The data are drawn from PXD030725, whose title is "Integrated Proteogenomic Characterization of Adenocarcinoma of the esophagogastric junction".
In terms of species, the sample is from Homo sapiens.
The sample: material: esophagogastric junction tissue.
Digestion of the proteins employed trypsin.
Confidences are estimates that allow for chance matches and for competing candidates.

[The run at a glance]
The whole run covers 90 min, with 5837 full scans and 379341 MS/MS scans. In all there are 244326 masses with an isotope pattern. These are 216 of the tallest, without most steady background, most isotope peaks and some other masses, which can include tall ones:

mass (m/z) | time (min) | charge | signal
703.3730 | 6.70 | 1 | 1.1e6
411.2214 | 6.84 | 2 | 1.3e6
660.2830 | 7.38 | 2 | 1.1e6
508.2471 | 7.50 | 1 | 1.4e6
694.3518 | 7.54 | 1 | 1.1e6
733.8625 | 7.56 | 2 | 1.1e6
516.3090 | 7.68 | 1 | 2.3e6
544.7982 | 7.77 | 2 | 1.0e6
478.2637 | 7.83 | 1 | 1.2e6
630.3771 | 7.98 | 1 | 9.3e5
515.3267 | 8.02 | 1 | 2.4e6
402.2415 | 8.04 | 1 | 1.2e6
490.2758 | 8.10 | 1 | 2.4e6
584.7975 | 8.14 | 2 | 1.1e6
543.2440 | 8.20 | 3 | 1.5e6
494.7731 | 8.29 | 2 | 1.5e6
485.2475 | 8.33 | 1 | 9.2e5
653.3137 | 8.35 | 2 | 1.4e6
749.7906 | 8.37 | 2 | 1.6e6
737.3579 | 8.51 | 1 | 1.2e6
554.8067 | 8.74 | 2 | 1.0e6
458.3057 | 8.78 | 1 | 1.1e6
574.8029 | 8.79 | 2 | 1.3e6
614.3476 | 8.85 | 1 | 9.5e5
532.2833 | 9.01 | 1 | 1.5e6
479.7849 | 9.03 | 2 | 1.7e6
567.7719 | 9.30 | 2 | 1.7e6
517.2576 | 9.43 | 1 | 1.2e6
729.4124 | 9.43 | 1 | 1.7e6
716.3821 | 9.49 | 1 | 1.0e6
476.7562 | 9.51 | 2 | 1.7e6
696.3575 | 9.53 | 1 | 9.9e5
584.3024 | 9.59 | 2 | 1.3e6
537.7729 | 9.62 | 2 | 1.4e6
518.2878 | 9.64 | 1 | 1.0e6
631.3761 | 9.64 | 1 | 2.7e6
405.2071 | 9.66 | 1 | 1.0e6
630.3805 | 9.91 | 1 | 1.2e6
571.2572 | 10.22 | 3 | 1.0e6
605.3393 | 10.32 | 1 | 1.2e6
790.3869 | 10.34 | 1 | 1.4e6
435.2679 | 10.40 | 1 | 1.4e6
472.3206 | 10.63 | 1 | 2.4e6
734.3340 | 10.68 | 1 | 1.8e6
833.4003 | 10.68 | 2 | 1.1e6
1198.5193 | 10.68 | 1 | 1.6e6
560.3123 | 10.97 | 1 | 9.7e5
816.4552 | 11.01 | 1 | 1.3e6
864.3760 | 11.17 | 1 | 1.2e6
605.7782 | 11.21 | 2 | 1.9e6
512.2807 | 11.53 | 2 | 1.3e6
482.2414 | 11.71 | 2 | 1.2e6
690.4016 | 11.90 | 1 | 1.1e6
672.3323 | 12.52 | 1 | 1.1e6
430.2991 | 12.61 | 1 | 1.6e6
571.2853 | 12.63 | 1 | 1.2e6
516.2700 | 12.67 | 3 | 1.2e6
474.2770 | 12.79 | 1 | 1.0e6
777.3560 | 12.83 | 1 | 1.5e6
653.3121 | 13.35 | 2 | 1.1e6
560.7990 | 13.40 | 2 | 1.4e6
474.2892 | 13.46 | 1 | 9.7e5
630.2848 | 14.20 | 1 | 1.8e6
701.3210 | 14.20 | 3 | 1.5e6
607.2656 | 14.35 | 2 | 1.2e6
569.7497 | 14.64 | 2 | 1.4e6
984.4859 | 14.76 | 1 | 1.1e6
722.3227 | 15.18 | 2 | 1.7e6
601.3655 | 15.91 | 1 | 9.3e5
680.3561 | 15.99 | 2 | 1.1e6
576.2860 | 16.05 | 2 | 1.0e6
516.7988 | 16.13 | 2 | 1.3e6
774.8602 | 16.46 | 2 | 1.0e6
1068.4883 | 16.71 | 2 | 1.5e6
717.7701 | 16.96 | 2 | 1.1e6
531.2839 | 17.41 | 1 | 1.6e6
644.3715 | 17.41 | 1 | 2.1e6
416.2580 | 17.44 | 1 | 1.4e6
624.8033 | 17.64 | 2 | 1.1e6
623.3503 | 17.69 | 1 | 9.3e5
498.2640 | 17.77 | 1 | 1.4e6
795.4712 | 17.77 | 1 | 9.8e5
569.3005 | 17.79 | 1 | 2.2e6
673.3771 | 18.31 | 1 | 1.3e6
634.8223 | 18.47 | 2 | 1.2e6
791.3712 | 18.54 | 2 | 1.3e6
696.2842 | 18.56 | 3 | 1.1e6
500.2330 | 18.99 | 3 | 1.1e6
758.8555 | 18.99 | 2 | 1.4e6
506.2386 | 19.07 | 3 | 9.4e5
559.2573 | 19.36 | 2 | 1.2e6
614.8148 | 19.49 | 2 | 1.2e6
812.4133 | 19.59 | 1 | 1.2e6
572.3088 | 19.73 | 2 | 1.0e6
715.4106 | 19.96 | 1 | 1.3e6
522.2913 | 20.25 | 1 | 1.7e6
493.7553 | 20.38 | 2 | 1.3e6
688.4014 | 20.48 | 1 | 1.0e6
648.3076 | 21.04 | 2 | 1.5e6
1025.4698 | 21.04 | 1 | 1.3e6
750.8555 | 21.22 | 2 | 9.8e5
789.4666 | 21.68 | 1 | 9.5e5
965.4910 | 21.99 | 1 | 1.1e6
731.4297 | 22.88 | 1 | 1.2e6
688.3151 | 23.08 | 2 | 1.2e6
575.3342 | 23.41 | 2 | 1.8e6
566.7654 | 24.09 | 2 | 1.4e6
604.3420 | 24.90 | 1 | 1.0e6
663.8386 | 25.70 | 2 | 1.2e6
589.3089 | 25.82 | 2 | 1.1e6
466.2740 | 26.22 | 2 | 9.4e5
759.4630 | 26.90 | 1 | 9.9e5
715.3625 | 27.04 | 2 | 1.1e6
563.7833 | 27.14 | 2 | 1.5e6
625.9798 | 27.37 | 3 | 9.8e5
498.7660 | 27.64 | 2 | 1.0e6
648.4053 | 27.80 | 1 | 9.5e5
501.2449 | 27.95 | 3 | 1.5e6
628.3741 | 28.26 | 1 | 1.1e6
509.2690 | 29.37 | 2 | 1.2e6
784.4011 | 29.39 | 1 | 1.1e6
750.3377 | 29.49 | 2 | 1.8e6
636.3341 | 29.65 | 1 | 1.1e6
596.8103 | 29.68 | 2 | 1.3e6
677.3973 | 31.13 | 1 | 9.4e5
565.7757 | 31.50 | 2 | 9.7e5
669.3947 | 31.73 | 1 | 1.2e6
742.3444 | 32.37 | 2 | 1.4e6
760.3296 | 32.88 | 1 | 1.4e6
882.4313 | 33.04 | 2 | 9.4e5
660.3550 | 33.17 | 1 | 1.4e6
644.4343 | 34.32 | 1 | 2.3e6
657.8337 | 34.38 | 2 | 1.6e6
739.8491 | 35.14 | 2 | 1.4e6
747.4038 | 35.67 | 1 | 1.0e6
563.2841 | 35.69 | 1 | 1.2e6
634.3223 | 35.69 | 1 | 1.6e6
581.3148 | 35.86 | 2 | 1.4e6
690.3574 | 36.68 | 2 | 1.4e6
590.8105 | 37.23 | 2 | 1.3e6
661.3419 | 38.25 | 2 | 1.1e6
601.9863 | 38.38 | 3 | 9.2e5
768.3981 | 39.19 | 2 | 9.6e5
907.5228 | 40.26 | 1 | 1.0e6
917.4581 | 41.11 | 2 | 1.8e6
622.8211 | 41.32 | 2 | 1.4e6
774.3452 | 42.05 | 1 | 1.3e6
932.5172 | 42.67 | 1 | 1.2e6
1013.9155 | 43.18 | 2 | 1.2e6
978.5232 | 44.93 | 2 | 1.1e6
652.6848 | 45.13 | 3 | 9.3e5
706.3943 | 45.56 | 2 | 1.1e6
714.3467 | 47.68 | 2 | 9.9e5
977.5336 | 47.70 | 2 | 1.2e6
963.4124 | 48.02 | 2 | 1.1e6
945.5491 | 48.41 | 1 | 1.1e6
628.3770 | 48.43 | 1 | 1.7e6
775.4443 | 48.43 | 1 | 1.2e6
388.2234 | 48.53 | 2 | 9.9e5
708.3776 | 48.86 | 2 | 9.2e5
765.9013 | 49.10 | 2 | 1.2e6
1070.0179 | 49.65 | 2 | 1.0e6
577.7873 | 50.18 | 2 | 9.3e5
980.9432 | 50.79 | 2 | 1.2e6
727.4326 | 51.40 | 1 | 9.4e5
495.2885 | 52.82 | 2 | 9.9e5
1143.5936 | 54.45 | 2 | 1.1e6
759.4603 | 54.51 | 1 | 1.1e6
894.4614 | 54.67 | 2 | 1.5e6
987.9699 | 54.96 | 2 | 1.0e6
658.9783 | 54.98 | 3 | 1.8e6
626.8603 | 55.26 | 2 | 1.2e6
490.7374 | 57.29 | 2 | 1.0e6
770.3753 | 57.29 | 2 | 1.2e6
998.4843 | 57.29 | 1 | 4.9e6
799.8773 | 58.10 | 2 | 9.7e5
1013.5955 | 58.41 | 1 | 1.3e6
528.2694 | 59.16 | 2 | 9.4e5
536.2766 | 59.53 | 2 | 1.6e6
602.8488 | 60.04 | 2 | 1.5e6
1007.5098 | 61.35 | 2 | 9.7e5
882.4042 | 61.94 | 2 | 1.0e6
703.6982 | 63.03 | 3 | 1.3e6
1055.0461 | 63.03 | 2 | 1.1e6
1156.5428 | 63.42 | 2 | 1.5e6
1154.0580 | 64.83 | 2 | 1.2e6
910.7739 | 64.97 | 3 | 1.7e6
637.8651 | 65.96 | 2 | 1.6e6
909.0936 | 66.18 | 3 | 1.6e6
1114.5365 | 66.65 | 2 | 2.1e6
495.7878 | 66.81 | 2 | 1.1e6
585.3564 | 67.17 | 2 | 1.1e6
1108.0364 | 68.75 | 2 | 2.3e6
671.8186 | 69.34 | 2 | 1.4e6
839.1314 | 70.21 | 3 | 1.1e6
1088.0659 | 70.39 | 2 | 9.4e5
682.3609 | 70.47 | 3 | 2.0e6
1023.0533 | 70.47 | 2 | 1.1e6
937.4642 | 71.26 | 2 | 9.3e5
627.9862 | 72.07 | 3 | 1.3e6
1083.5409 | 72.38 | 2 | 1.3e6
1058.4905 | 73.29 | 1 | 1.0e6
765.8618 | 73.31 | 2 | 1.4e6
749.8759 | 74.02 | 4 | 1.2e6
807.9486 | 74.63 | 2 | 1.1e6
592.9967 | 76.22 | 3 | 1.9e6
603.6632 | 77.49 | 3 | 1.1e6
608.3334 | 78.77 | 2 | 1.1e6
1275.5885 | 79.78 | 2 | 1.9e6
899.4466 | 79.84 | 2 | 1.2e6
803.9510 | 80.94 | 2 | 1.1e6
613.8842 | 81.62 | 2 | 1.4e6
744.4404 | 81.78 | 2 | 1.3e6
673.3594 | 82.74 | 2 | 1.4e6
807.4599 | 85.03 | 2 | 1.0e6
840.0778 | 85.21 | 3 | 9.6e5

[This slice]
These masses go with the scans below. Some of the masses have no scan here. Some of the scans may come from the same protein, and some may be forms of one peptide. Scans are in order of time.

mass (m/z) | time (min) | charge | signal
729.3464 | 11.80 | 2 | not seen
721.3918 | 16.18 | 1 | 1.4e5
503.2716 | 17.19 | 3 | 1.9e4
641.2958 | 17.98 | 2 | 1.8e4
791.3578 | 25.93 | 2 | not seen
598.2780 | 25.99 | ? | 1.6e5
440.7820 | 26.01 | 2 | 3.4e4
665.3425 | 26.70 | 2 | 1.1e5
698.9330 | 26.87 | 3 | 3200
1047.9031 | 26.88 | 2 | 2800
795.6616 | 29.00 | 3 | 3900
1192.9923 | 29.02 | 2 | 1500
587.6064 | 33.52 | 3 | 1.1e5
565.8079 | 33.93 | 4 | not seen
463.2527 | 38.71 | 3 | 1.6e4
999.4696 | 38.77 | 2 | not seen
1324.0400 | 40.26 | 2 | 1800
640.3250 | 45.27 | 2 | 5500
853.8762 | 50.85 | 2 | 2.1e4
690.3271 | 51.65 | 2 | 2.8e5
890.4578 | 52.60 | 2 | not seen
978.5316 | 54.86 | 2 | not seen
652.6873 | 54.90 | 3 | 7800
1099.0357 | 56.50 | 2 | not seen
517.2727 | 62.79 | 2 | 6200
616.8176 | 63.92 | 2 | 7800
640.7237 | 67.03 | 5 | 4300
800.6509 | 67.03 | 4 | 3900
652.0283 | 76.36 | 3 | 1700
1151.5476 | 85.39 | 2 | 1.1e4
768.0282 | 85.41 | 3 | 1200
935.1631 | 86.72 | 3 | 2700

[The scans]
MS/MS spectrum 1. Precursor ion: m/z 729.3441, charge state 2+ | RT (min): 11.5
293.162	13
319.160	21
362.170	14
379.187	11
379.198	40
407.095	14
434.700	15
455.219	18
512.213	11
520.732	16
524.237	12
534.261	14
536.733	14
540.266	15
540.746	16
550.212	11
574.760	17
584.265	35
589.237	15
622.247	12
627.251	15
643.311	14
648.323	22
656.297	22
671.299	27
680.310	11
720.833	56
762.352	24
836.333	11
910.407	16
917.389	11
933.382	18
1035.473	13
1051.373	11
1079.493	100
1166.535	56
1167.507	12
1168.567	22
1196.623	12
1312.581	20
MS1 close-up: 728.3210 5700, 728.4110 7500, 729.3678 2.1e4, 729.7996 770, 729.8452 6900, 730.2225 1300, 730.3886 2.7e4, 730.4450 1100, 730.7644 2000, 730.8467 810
Peptide call: KYSPGYNTEVGDK
P(correct): 99%
What each peak is:
319.160 → y3
648.323 → y6
762.352 → y7
1079.493 → y10
1166.535 → y11
379.198 → b3
520.732 → b9 2+
656.297 → b12 2+
574.760 → y11-H2O 2+
1312.581 → y12-NH3
362.170 → b3-NH3
720.833 → precursor-NH3 2+

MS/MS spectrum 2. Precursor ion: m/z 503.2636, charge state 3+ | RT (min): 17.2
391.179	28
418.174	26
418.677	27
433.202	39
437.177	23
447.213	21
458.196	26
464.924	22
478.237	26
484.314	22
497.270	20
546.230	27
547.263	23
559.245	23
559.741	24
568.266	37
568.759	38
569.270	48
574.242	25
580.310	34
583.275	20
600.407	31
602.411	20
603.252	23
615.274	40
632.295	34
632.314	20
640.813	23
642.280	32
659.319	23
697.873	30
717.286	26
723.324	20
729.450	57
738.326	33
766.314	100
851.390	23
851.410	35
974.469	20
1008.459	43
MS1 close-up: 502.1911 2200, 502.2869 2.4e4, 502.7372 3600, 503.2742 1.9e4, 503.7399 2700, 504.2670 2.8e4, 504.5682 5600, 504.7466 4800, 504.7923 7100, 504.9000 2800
Peptide call: N[+0.9840]GERPSHEVQIIK
P(correct): 75%
Other candidates: something else, 25%
What each peak is:
600.407 → y5
729.450 → y6
464.924 → y12 3+
458.196 → b4
642.280 → b6
568.266 → b10 2+
484.314 → y4-NH3
559.245 → b10-H2O 2+
559.741 → b10-NH3 2+
497.270 → precursor-H2O 3+

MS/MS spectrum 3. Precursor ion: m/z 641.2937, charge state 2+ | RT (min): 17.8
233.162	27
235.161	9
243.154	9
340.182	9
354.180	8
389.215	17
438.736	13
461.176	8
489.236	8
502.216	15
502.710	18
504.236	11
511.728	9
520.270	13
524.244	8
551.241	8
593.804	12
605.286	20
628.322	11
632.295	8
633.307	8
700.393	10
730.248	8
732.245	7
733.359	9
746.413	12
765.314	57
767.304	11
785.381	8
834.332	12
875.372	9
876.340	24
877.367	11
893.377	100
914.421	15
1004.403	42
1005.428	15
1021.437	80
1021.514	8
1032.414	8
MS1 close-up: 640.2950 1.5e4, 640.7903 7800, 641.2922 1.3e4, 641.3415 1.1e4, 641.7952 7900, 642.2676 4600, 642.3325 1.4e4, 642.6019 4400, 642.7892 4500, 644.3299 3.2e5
Peptide call: unassigned

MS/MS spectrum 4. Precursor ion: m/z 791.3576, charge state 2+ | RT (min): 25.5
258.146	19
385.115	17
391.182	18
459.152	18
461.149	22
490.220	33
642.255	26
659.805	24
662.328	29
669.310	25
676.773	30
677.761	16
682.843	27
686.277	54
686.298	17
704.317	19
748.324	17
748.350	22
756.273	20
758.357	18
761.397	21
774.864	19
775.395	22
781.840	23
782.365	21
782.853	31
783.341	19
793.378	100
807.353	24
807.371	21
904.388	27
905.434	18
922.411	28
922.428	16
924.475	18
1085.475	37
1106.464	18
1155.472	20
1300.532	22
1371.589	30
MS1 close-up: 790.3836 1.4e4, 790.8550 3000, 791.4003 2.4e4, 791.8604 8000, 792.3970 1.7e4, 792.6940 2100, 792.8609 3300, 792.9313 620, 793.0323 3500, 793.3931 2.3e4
Peptide call: PLATDYNGNC[+57.0215]SLEK
P(correct): 75%
Other candidates: something else, 25%
What each peak is:
807.371 → y7
1371.589 → y12
686.298 → y12 2+
1106.464 → b10
258.146 → y2-H2O
904.388 → y8-NH3
782.365 → precursor-H2O 2+
782.853 → precursor-NH3 2+

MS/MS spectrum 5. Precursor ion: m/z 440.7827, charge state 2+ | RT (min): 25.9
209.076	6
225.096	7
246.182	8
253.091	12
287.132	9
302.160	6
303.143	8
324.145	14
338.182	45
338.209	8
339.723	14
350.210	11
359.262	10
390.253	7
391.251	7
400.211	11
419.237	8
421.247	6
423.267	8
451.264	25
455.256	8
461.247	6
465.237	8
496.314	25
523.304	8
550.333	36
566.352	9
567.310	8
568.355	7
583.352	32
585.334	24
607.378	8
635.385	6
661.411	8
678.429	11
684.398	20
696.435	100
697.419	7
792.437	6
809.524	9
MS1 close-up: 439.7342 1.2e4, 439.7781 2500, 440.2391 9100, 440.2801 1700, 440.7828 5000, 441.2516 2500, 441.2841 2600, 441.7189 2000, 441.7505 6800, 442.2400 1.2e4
Peptide call: AILSHLVK
P(correct): 99%
What each peak is:
246.182 → y2
359.262 → y3
496.314 → y4
583.352 → y5
696.435 → y6
809.524 → y7
635.385 → b6
678.429 → y6-H2O
339.723 → y6-H2O 2+
338.182 → internal LSH
451.264 → internal ILSH

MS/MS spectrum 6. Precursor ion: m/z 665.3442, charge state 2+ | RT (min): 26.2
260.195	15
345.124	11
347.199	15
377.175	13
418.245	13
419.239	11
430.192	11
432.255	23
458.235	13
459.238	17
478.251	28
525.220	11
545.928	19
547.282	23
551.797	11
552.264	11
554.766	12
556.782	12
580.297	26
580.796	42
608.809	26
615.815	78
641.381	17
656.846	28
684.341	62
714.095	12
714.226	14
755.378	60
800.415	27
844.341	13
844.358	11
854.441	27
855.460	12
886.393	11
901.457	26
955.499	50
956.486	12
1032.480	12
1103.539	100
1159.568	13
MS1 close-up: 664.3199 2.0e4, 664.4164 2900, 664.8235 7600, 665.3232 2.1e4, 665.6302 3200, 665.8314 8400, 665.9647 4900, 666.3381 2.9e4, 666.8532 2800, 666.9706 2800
Peptide call: IIAMTC[+57.0215]THAALK
P(correct): 99%
What each peak is:
260.195 → y2
800.415 → y7
901.457 → y8
1032.480 → y9
1103.539 → y10
552.264 → y10 2+
608.809 → y11 2+
656.846 → precursor-NH3 2+

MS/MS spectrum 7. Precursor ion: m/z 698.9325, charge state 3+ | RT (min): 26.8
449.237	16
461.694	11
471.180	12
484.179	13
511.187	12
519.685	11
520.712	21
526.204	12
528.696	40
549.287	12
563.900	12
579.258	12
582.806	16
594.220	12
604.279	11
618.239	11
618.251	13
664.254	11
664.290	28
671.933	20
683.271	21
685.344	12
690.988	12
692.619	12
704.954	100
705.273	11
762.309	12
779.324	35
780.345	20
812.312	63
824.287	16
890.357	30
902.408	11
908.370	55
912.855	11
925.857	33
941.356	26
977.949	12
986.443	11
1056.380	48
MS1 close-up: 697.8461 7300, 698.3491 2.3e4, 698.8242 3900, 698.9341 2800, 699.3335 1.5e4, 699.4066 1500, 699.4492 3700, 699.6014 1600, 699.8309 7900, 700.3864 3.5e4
Peptide call: SDGHNTAEEDMEDDTSWR
P(correct): 99%
What each peak is:
779.324 → y6
908.370 → y7
511.187 → b5
683.271 → b7
812.312 → b8
941.356 → b9
471.180 → b9 2+
1056.380 → b10
528.696 → b10 2+
594.220 → b11 2+
824.287 → b15 2+
762.309 → y6-NH3
890.357 → y7-H2O
519.685 → b10-H2O 2+

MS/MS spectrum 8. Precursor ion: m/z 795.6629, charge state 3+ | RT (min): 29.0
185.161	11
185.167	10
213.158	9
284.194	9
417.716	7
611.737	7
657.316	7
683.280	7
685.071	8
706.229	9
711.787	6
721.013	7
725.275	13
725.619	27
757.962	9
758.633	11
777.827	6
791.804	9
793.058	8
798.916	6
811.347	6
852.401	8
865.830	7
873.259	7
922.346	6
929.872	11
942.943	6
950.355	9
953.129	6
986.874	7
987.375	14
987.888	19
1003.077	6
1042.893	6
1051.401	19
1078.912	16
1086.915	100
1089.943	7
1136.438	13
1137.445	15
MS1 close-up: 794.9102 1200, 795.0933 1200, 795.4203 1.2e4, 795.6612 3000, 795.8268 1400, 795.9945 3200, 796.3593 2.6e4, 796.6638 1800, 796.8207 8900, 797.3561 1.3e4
Peptide call: IVAEDQFC[+57.0215]GHQGNDMYDEEK
P(correct): 90%
What each peak is:
683.280 → y5
711.787 → y12 2+
791.804 → y13 2+
986.874 → y16 2+
1051.401 → y17 2+
1086.915 → y18 2+
1136.438 → y19 2+
213.158 → b2
284.194 → b3
1042.893 → y17-NH3 2+
777.827 → b14-NH3 2+
185.167 → a2
987.375 → y16 2+ iso1

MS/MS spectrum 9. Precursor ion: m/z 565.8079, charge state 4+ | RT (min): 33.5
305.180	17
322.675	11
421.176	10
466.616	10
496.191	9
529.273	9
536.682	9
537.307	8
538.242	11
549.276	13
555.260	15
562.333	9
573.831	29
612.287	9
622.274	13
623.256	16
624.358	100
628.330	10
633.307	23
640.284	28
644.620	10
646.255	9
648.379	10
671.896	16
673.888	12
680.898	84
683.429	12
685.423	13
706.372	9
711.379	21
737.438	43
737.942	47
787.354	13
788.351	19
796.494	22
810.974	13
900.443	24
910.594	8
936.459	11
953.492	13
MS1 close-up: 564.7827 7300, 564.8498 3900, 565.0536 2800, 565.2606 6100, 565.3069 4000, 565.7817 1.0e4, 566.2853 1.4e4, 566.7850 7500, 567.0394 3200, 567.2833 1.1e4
Peptide call: KHDVC[+57.0215]FLITVRPTKPYGTK
P(correct): 90%
What each peak is:
305.180 → y3
573.831 → y10 2+
624.358 → y11 2+
680.898 → y12 2+
737.438 → y13 2+
810.974 → y14 2+
711.379 → y18 3+
640.284 → b5
787.354 → b6
900.443 → b7
671.896 → y12-H2O 2+
622.274 → b5-H2O
623.256 → b5-NH3
549.276 → b9-NH3 2+
612.287 → a5
737.942 → y13 2+ iso1

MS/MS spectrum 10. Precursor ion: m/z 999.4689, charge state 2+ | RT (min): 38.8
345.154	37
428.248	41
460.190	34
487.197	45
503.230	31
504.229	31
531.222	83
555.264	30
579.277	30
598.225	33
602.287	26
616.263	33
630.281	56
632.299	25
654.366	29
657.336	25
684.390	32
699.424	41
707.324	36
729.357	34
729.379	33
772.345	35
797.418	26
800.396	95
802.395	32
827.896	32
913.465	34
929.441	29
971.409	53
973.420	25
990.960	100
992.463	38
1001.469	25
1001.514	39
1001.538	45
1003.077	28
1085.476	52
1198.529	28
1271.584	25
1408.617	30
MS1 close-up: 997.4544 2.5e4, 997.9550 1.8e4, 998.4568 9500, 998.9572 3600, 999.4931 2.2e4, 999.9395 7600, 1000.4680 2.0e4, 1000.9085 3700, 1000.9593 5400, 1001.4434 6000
Peptide call: C[+57.0215]IAGEVVALNEAESNHER
P(correct): 90%
What each peak is:
555.264 → y4
971.409 → y8
1085.476 → y9
1198.529 → y10
345.154 → b3
531.222 → b5
630.281 → b6
729.357 → b7
800.396 → b8
913.465 → b9
990.960 → precursor-NH3 2+

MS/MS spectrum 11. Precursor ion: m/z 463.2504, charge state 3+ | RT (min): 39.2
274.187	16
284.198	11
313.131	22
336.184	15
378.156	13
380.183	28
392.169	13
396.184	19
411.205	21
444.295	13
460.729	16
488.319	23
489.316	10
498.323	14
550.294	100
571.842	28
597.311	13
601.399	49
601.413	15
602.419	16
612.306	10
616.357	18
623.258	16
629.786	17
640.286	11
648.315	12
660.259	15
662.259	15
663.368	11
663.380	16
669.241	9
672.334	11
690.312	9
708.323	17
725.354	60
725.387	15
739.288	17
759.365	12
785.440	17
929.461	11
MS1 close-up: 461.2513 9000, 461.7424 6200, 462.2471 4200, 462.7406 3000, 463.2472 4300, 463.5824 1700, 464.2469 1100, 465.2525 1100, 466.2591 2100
Peptide call: KHDVC[+57.0215]FLITVR
P(correct): 70%
Other candidates: something else, 30%
What each peak is:
274.187 → y2
488.319 → y4
601.399 → y5
640.286 → b5
623.258 → b5-NH3

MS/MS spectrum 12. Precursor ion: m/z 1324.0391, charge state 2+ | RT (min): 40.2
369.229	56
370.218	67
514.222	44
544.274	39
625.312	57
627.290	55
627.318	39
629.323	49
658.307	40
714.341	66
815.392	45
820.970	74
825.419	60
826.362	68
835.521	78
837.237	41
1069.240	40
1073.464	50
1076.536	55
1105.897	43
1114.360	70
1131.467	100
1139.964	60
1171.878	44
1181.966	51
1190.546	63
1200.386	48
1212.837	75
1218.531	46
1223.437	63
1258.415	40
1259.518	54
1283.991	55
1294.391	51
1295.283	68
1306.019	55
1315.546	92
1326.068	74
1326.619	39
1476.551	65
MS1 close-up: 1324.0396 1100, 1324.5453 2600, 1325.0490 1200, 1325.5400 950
Peptide call: AGEQQLSEPEDMEMEAGDTDDPPR
P(correct): 90%
What each peak is:
369.229 → y3
1131.467 → y20 2+
514.222 → b5
627.318 → b6
714.341 → b7
1315.546 → b12
826.362 → b8-NH3

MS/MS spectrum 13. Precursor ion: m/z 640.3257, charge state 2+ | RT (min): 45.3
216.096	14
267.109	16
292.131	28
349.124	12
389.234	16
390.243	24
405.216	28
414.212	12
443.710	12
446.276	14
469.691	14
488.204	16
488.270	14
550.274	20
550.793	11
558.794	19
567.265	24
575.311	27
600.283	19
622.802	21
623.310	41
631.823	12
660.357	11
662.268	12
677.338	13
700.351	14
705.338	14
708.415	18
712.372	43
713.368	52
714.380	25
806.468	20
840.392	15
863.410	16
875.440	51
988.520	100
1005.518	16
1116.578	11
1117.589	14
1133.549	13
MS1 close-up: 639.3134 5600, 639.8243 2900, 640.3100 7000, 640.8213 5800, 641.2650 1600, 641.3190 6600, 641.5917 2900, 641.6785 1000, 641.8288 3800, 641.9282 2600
Peptide call: YQLYHWLEK
P(correct): 99%
What each peak is:
389.234 → y3
575.311 → y4
712.372 → y5
875.440 → y6
988.520 → y7
1116.578 → y8
558.794 → y8 2+
292.131 → b2
405.216 → b3
705.338 → b5
1133.549 → b8
567.265 → b8 2+
550.274 → b4-H2O
677.338 → a5
631.823 → precursor-NH3 2+
414.212 → internal LYH
1117.589 → y8 iso1

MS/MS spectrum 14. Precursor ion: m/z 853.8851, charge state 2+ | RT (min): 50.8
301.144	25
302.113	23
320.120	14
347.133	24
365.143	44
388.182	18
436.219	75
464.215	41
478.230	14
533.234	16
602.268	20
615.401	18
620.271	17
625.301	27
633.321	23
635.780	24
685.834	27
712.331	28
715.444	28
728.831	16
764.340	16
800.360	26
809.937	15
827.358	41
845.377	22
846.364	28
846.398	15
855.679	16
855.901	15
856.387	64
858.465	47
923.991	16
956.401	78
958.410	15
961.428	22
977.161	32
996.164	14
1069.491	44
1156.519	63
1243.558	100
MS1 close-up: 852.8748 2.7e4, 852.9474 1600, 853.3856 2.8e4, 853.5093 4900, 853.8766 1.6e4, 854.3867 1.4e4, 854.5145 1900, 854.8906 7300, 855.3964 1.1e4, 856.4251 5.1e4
Peptide call: YSNVSSIEDSFAMEK
P(correct): 99%
What each peak is:
478.230 → y4
625.301 → y5
712.331 → y6
827.358 → y7
956.401 → y8
1069.491 → y9
1156.519 → y10
1243.558 → y11
728.831 → y13 2+
365.143 → b3
464.215 → b4
347.133 → b3-H2O
533.234 → b5-H2O
620.271 → b6-H2O
436.219 → a4
845.377 → precursor-NH3 2+
388.182 → internal SNVS

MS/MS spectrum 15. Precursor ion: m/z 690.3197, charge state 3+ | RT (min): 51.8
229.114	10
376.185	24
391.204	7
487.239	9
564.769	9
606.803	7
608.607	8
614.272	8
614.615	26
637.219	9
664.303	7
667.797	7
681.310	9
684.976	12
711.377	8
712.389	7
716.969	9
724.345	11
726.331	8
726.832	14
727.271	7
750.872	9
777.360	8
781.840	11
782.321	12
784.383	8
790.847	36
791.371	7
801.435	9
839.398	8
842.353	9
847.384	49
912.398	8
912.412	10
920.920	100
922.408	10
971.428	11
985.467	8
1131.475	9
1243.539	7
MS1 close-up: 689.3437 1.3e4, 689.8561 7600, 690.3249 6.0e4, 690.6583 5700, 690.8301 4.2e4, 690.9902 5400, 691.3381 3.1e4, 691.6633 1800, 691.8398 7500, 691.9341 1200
Peptide call: DIFIEAHLC[+57.0215]LNNSDHDR
P(correct): 90%
What each peak is:
1243.539 → y10
726.331 → y12 2+
790.847 → y13 2+
847.384 → y14 2+
920.920 → y15 2+
229.114 → b2
376.185 → b3
606.803 → b10 2+
781.840 → y13-H2O 2+
782.321 → y13-NH3 2+
912.412 → y15-NH3 2+
726.832 → y12 2+ iso1

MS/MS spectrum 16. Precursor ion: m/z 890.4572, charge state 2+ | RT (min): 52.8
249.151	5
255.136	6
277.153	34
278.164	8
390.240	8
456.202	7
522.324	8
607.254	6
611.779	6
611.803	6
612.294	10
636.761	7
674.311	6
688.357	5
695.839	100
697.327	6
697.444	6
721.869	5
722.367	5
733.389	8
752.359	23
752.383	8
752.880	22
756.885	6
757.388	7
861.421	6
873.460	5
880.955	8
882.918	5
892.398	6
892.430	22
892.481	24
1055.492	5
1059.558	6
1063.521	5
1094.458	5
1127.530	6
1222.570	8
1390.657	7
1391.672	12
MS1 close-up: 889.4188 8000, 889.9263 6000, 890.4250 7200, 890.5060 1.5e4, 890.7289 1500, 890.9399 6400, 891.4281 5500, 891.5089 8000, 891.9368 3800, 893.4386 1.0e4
Peptide call: IYIPAPASELDSSSTTK
P(correct): 40%
Other candidates: something else, 60%
What each peak is:
1222.570 → y12
611.803 → y12 2+
1390.657 → y14
695.839 → y14 2+
752.383 → y15 2+
277.153 → b2
390.240 → b3
1391.672 → y14 iso1

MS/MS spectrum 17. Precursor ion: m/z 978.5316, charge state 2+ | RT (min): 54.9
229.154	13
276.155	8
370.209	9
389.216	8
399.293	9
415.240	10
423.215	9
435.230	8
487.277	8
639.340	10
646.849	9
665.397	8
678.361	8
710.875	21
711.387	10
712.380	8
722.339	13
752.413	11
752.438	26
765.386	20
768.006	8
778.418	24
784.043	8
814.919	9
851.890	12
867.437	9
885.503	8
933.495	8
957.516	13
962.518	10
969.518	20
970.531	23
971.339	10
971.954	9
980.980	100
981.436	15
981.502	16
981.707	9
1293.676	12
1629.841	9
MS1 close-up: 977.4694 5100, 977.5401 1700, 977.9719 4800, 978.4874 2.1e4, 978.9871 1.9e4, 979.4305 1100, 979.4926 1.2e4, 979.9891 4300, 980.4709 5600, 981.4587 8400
Peptide call: TLIVTHSNQALNQLFEK
P(correct): 99%
What each peak is:
276.155 → y2
778.418 → y6
962.518 → y8
765.386 → y13 2+
814.919 → y14 2+
665.397 → b6
752.438 → b7
646.849 → b12 2+
710.875 → b13 2+
969.518 → precursor-H2O 2+
389.216 → internal QLF

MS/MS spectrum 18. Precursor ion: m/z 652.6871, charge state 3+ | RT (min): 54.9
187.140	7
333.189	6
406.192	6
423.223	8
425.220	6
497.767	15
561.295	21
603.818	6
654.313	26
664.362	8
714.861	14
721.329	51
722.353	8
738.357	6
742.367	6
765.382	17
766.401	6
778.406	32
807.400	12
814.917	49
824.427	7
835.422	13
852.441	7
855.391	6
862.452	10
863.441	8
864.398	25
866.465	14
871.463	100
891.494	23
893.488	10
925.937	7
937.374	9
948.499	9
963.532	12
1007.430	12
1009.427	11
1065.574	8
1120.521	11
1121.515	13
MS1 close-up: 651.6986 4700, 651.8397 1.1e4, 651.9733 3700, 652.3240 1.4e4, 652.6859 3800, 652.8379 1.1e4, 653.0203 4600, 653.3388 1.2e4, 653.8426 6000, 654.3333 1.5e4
Same neutral mass as scan 17, at another charge and at about the same time. Recurring here: scan 17's y6, y13 2+ and y14 2+.
Peptide call: TLIVTHSNQALNQLFEK
P(correct): 99%
What each peak is:
423.223 → y3
664.362 → y5
778.406 → y6
891.494 → y7
714.861 → y12 2+
765.382 → y13 2+
814.917 → y14 2+
871.463 → y15 2+
866.465 → b8
497.767 → b9 2+
1065.574 → b10
406.192 → y3-NH3
862.452 → y15-H2O 2+
425.220 → b8-NH3 2+

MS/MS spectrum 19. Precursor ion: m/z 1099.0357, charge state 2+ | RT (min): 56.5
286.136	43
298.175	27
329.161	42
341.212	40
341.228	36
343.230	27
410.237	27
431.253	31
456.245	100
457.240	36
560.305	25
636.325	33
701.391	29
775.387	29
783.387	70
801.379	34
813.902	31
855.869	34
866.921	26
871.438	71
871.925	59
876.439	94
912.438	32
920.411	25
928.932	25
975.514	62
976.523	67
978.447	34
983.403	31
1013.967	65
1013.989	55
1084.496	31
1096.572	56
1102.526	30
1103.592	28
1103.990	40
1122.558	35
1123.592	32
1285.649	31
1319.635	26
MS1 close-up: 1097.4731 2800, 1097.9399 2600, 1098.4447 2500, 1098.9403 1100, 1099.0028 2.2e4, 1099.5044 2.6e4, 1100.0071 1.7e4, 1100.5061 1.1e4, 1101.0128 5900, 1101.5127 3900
Peptide call: AVAVDPTEEYFVTGSAEGNIK
P(correct): 99%
What each peak is:
431.253 → y4
560.305 → y5
775.387 → y8
876.439 → y9
975.514 → y10
1122.558 → y11
1285.649 → y12
928.932 → y17 2+
978.447 → y18 2+
1013.989 → y19 2+
341.212 → b4
456.245 → b5
783.387 → b8
912.438 → b9
813.902 → y15-H2O 2+
920.411 → y17-NH3 2+
636.325 → b7-H2O
976.523 → y10 iso1

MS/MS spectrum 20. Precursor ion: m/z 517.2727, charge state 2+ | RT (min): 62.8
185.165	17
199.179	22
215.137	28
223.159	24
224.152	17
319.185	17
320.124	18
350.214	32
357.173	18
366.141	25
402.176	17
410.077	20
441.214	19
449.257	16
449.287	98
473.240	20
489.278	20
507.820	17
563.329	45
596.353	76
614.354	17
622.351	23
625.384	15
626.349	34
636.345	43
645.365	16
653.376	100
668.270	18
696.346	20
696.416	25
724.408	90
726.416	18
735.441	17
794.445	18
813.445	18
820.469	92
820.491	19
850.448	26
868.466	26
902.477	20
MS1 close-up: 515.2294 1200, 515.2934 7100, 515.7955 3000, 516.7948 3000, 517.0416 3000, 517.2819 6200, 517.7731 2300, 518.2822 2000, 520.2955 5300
Peptide call: LVHVFGAGFS
P(correct): 95%
What each peak is:
350.214 → b3
449.287 → b4
596.353 → b5
653.376 → b6
724.408 → b7
185.165 → a2
625.384 → a6
696.416 → a7

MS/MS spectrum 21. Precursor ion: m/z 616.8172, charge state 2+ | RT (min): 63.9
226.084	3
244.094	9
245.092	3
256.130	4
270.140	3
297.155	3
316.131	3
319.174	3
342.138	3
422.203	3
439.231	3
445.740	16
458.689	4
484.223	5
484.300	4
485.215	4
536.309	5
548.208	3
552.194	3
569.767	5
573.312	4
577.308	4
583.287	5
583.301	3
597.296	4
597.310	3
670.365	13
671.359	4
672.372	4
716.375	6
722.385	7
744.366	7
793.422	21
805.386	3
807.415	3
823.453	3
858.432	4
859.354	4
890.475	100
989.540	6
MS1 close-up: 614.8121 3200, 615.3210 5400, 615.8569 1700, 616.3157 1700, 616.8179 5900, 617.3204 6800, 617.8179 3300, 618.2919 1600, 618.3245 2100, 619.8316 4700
Peptide call: ENVPAWEIFK
P(correct): 99%
What each peak is:
536.309 → y4
722.385 → y5
793.422 → y6
890.475 → y7
445.740 → y7 2+
989.540 → y8
244.094 → b2
226.084 → b2-H2O
422.203 → b4-H2O
316.131 → internal WE
744.366 → internal PAWEIF

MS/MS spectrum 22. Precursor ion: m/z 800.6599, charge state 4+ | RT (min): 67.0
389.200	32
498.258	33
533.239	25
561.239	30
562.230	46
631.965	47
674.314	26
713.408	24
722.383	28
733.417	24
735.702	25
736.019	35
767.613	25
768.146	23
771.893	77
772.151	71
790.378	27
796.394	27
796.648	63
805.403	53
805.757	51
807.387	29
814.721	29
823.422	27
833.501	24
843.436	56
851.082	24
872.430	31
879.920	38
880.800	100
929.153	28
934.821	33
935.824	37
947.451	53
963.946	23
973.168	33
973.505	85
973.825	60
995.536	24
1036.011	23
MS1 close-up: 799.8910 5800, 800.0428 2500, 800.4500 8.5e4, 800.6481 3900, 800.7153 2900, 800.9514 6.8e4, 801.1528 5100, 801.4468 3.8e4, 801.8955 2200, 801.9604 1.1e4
Peptide call: DPANYILHAVLVHSGDNHGGHYVVYLNPK
P(correct): 90%
What each peak is:
733.417 → y6
995.536 → y8
947.451 → y17 2+
631.965 → y17 3+
934.821 → y25 3+
561.239 → b5
674.314 → b6
498.258 → b9 2+
722.383 → b13 2+
735.702 → b21 3+
796.394 → precursor-NH3 4+
796.648 → precursor-NH3 4+ iso1

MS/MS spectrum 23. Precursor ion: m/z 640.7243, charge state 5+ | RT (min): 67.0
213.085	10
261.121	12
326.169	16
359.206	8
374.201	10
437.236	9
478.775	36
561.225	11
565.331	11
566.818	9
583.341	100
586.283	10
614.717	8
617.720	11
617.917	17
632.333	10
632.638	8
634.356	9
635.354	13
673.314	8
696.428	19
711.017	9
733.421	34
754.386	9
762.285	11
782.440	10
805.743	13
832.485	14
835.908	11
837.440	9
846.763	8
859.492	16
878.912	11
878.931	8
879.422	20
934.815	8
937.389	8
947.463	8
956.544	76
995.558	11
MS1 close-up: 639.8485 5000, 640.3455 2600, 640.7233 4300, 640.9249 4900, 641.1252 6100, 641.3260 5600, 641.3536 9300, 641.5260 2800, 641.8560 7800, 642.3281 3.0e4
The same neutral mass as scan 22, at another charge and at about the same time. Recurring here: scan 22's b5, y6, y8, y17 2+ and y25 3+.
Peptide call: DPANYILHAVLVHSGDNHGGHYVVYLNPK
P(correct): 90%
What each peak is:
634.356 → y5
733.421 → y6
832.485 → y7
995.558 → y8
566.818 → y9 2+
878.931 → y16 2+
586.283 → y16 3+
947.463 → y17 2+
934.815 → y25 3+
617.720 → y28 5+
213.085 → b2
561.225 → b5
617.917 → y28 5+ iso1
Looks chimeric with: DPIPYLPPLEK/2 at m/z 641.35, with b3 326.169, y5 583.341, y6 696.428, y7 859.492, y8 956.544

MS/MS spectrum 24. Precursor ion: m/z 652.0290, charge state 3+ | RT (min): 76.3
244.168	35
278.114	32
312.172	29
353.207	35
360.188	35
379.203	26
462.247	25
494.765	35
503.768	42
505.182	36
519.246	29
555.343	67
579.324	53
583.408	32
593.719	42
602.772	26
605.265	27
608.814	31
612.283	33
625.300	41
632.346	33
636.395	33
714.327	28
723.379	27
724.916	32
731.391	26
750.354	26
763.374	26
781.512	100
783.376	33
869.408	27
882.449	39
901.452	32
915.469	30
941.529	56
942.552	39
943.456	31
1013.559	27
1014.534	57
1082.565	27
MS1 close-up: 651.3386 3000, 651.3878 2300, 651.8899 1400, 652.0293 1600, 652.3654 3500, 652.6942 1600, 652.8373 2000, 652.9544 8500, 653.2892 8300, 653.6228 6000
Peptide call: TLHQVASYLC[+57.0215]LLPTLPK
P(correct): 70%
Other candidates: something else, 30%
What each peak is:
244.168 → y2
555.343 → y5
781.512 → y7
579.324 → b5
1013.559 → b9
462.247 → b4-H2O
632.346 → b6-H2O
882.449 → b8-H2O

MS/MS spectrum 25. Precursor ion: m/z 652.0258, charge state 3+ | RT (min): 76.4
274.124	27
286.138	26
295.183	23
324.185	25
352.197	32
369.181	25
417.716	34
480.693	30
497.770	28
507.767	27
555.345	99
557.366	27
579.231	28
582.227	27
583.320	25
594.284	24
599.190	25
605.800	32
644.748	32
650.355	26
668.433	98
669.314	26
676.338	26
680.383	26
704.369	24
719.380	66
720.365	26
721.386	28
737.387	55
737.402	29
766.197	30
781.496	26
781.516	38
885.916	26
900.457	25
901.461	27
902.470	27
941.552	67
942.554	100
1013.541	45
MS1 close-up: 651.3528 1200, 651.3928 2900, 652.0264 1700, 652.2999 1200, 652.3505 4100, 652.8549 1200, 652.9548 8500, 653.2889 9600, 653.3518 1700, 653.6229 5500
Peptide call: TLHQVASYLC[+57.0215]LLPTLPK
P(correct): 99%
What each peak is:
555.345 → y5
668.433 → y6
781.516 → y7
941.552 → y8
352.197 → b3
650.355 → b6
737.387 → b7
900.457 → b8
1013.541 → b9
719.380 → b7-H2O
720.365 → b7-NH3
901.461 → b8 iso1
902.470 → b8 iso2

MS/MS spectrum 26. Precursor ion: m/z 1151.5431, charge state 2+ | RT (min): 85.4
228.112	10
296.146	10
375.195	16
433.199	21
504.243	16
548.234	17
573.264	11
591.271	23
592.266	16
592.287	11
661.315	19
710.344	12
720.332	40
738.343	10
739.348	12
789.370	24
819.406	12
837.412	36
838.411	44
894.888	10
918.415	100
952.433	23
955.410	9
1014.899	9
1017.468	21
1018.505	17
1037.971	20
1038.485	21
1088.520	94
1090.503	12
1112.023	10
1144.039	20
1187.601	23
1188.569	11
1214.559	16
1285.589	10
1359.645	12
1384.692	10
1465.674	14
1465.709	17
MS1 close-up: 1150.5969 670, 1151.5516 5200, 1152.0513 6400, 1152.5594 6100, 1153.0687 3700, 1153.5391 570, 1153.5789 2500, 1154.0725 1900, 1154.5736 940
Peptide call: NIFESFVDYVAVEQLDGDNK
P(correct): 99%
What each peak is:
433.199 → y4
548.234 → y5
661.315 → y6
789.370 → y7
918.415 → y8
1017.468 → y9
1088.520 → y10
1187.601 → y11
1465.674 → y13
1037.971 → y18 2+
504.243 → b4
591.271 → b5
738.343 → b6
837.412 → b7
952.433 → b8
1214.559 → b10
1285.589 → b11
1384.692 → b12
573.264 → b5-H2O
720.332 → b6-H2O
819.406 → b7-H2O
710.344 → a6

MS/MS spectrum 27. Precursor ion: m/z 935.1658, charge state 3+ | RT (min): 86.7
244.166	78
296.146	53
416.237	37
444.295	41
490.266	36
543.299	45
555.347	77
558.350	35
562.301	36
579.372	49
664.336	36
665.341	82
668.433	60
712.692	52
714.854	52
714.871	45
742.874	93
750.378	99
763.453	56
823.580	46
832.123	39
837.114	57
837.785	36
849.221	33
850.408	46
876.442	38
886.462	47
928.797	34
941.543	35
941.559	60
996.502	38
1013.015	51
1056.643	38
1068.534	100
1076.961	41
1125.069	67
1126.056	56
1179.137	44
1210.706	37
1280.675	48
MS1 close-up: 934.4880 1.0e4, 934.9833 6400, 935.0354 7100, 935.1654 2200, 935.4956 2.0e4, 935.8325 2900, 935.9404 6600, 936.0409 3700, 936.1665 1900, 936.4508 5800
Relative to scan 25, this peptide measures about 849.42 Da heavier. Recurring here: that scan's y5, y6 and y8.
Peptide call: FFGPLSSNTLHQVASYLC[+57.0215]LLPTLPK
P(correct): 90%
What each peak is:
244.166 → y2
555.347 → y5
668.433 → y6
941.543 → y8
837.114 → y23 3+
562.301 → b5
850.408 → b8
665.341 → b12 2+
714.871 → b13 2+
750.378 → b14 2+
1068.534 → b19 2+
1125.069 → b20 2+
1280.675 → b23 2+

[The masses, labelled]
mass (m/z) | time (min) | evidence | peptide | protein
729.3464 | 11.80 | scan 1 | KYSPGYNTEVGDK | NDUFA10
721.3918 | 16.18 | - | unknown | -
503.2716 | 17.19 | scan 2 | N[+0.9840]GERPSHEVQIIK (uncertain) | AQR, if the peptide is right
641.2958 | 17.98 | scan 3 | unknown | -
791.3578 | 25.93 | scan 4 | PLATDYNGNC[+57.0215]SLEK (uncertain) | NDUFA10, if the peptide is right
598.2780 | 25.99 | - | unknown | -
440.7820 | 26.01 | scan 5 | AILSHLVK | DMXL1 (or a close relative)
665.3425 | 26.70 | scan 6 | IIAMTC[+57.0215]THAALK | AQR
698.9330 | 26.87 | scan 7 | SDGHNTAEEDMEDDTSWR | USP7
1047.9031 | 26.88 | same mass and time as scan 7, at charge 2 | SDGHNTAEEDMEDDTSWR | USP7
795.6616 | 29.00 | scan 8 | IVAEDQFC[+57.0215]GHQGNDMYDEEK | USP7
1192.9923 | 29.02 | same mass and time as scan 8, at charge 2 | IVAEDQFC[+57.0215]GHQGNDMYDEEK | USP7
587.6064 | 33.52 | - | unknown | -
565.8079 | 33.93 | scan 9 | KHDVC[+57.0215]FLITVRPTKPYGTK | AQR
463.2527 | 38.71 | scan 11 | KHDVC[+57.0215]FLITVR (uncertain) | AQR, if the peptide is right
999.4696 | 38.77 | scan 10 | C[+57.0215]IAGEVVALNEAESNHER | DMXL1
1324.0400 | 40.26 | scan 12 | AGEQQLSEPEDMEMEAGDTDDPPR | USP7
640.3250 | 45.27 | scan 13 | YQLYHWLEK | DMXL1
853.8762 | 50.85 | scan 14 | YSNVSSIEDSFAMEK | ZNF185
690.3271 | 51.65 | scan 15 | DIFIEAHLC[+57.0215]LNNSDHDR | MRPL45
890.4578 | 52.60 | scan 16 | IYIPAPASELDSSSTTK (only a guess) | ZNF185, if the peptide is right
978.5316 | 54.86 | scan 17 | TLIVTHSNQALNQLFEK | AQR
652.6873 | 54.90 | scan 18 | TLIVTHSNQALNQLFEK | AQR
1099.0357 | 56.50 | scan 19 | AVAVDPTEEYFVTGSAEGNIK | DMXL1
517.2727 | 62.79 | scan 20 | LVHVFGAGFS | PKHD1
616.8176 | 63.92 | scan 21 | ENVPAWEIFK | AQR
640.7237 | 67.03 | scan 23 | DPANYILHAVLVHSGDNHGGHYVVYLNPK | USP7
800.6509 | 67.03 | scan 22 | DPANYILHAVLVHSGDNHGGHYVVYLNPK | USP7
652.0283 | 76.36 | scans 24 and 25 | TLHQVASYLC[+57.0215]LLPTLPK | AQR
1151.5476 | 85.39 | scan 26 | NIFESFVDYVAVEQLDGDNK | USP7
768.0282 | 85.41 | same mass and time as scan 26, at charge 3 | NIFESFVDYVAVEQLDGDNK | USP7
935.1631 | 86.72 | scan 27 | FFGPLSSNTLHQVASYLC[+57.0215]LLPTLPK | AQR

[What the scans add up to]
- Scans 5, 10, 13 and 19: 4 peptides of DmX-like protein 1 (DMXL1, Q9Y485). These scans cover residues 1344-1369, 2057-2065 and 2933-2953 of its 3027 residues. 1 of the peptides could also come from a close relative.
- Scans 6, 9, 17, 18, 21, 25 and 27: 6 peptides of RNA helicase aquarius (AQR, O60306). These scans cover residues 104-113, 368-392, 558-576, 849-865 and 1034-1045 of its 1485 residues. Scans 2, 11 and 24 may belong here too.
- Scans 7, 8, 12, 22, 23 and 26: 5 peptides of Ubiquitin carboxyl-terminal hydrolase 7 (USP7, Q93009). These scans cover residues 12-35, 49-66, 359-378, 444-472 and 569-588 of its 1102 residues.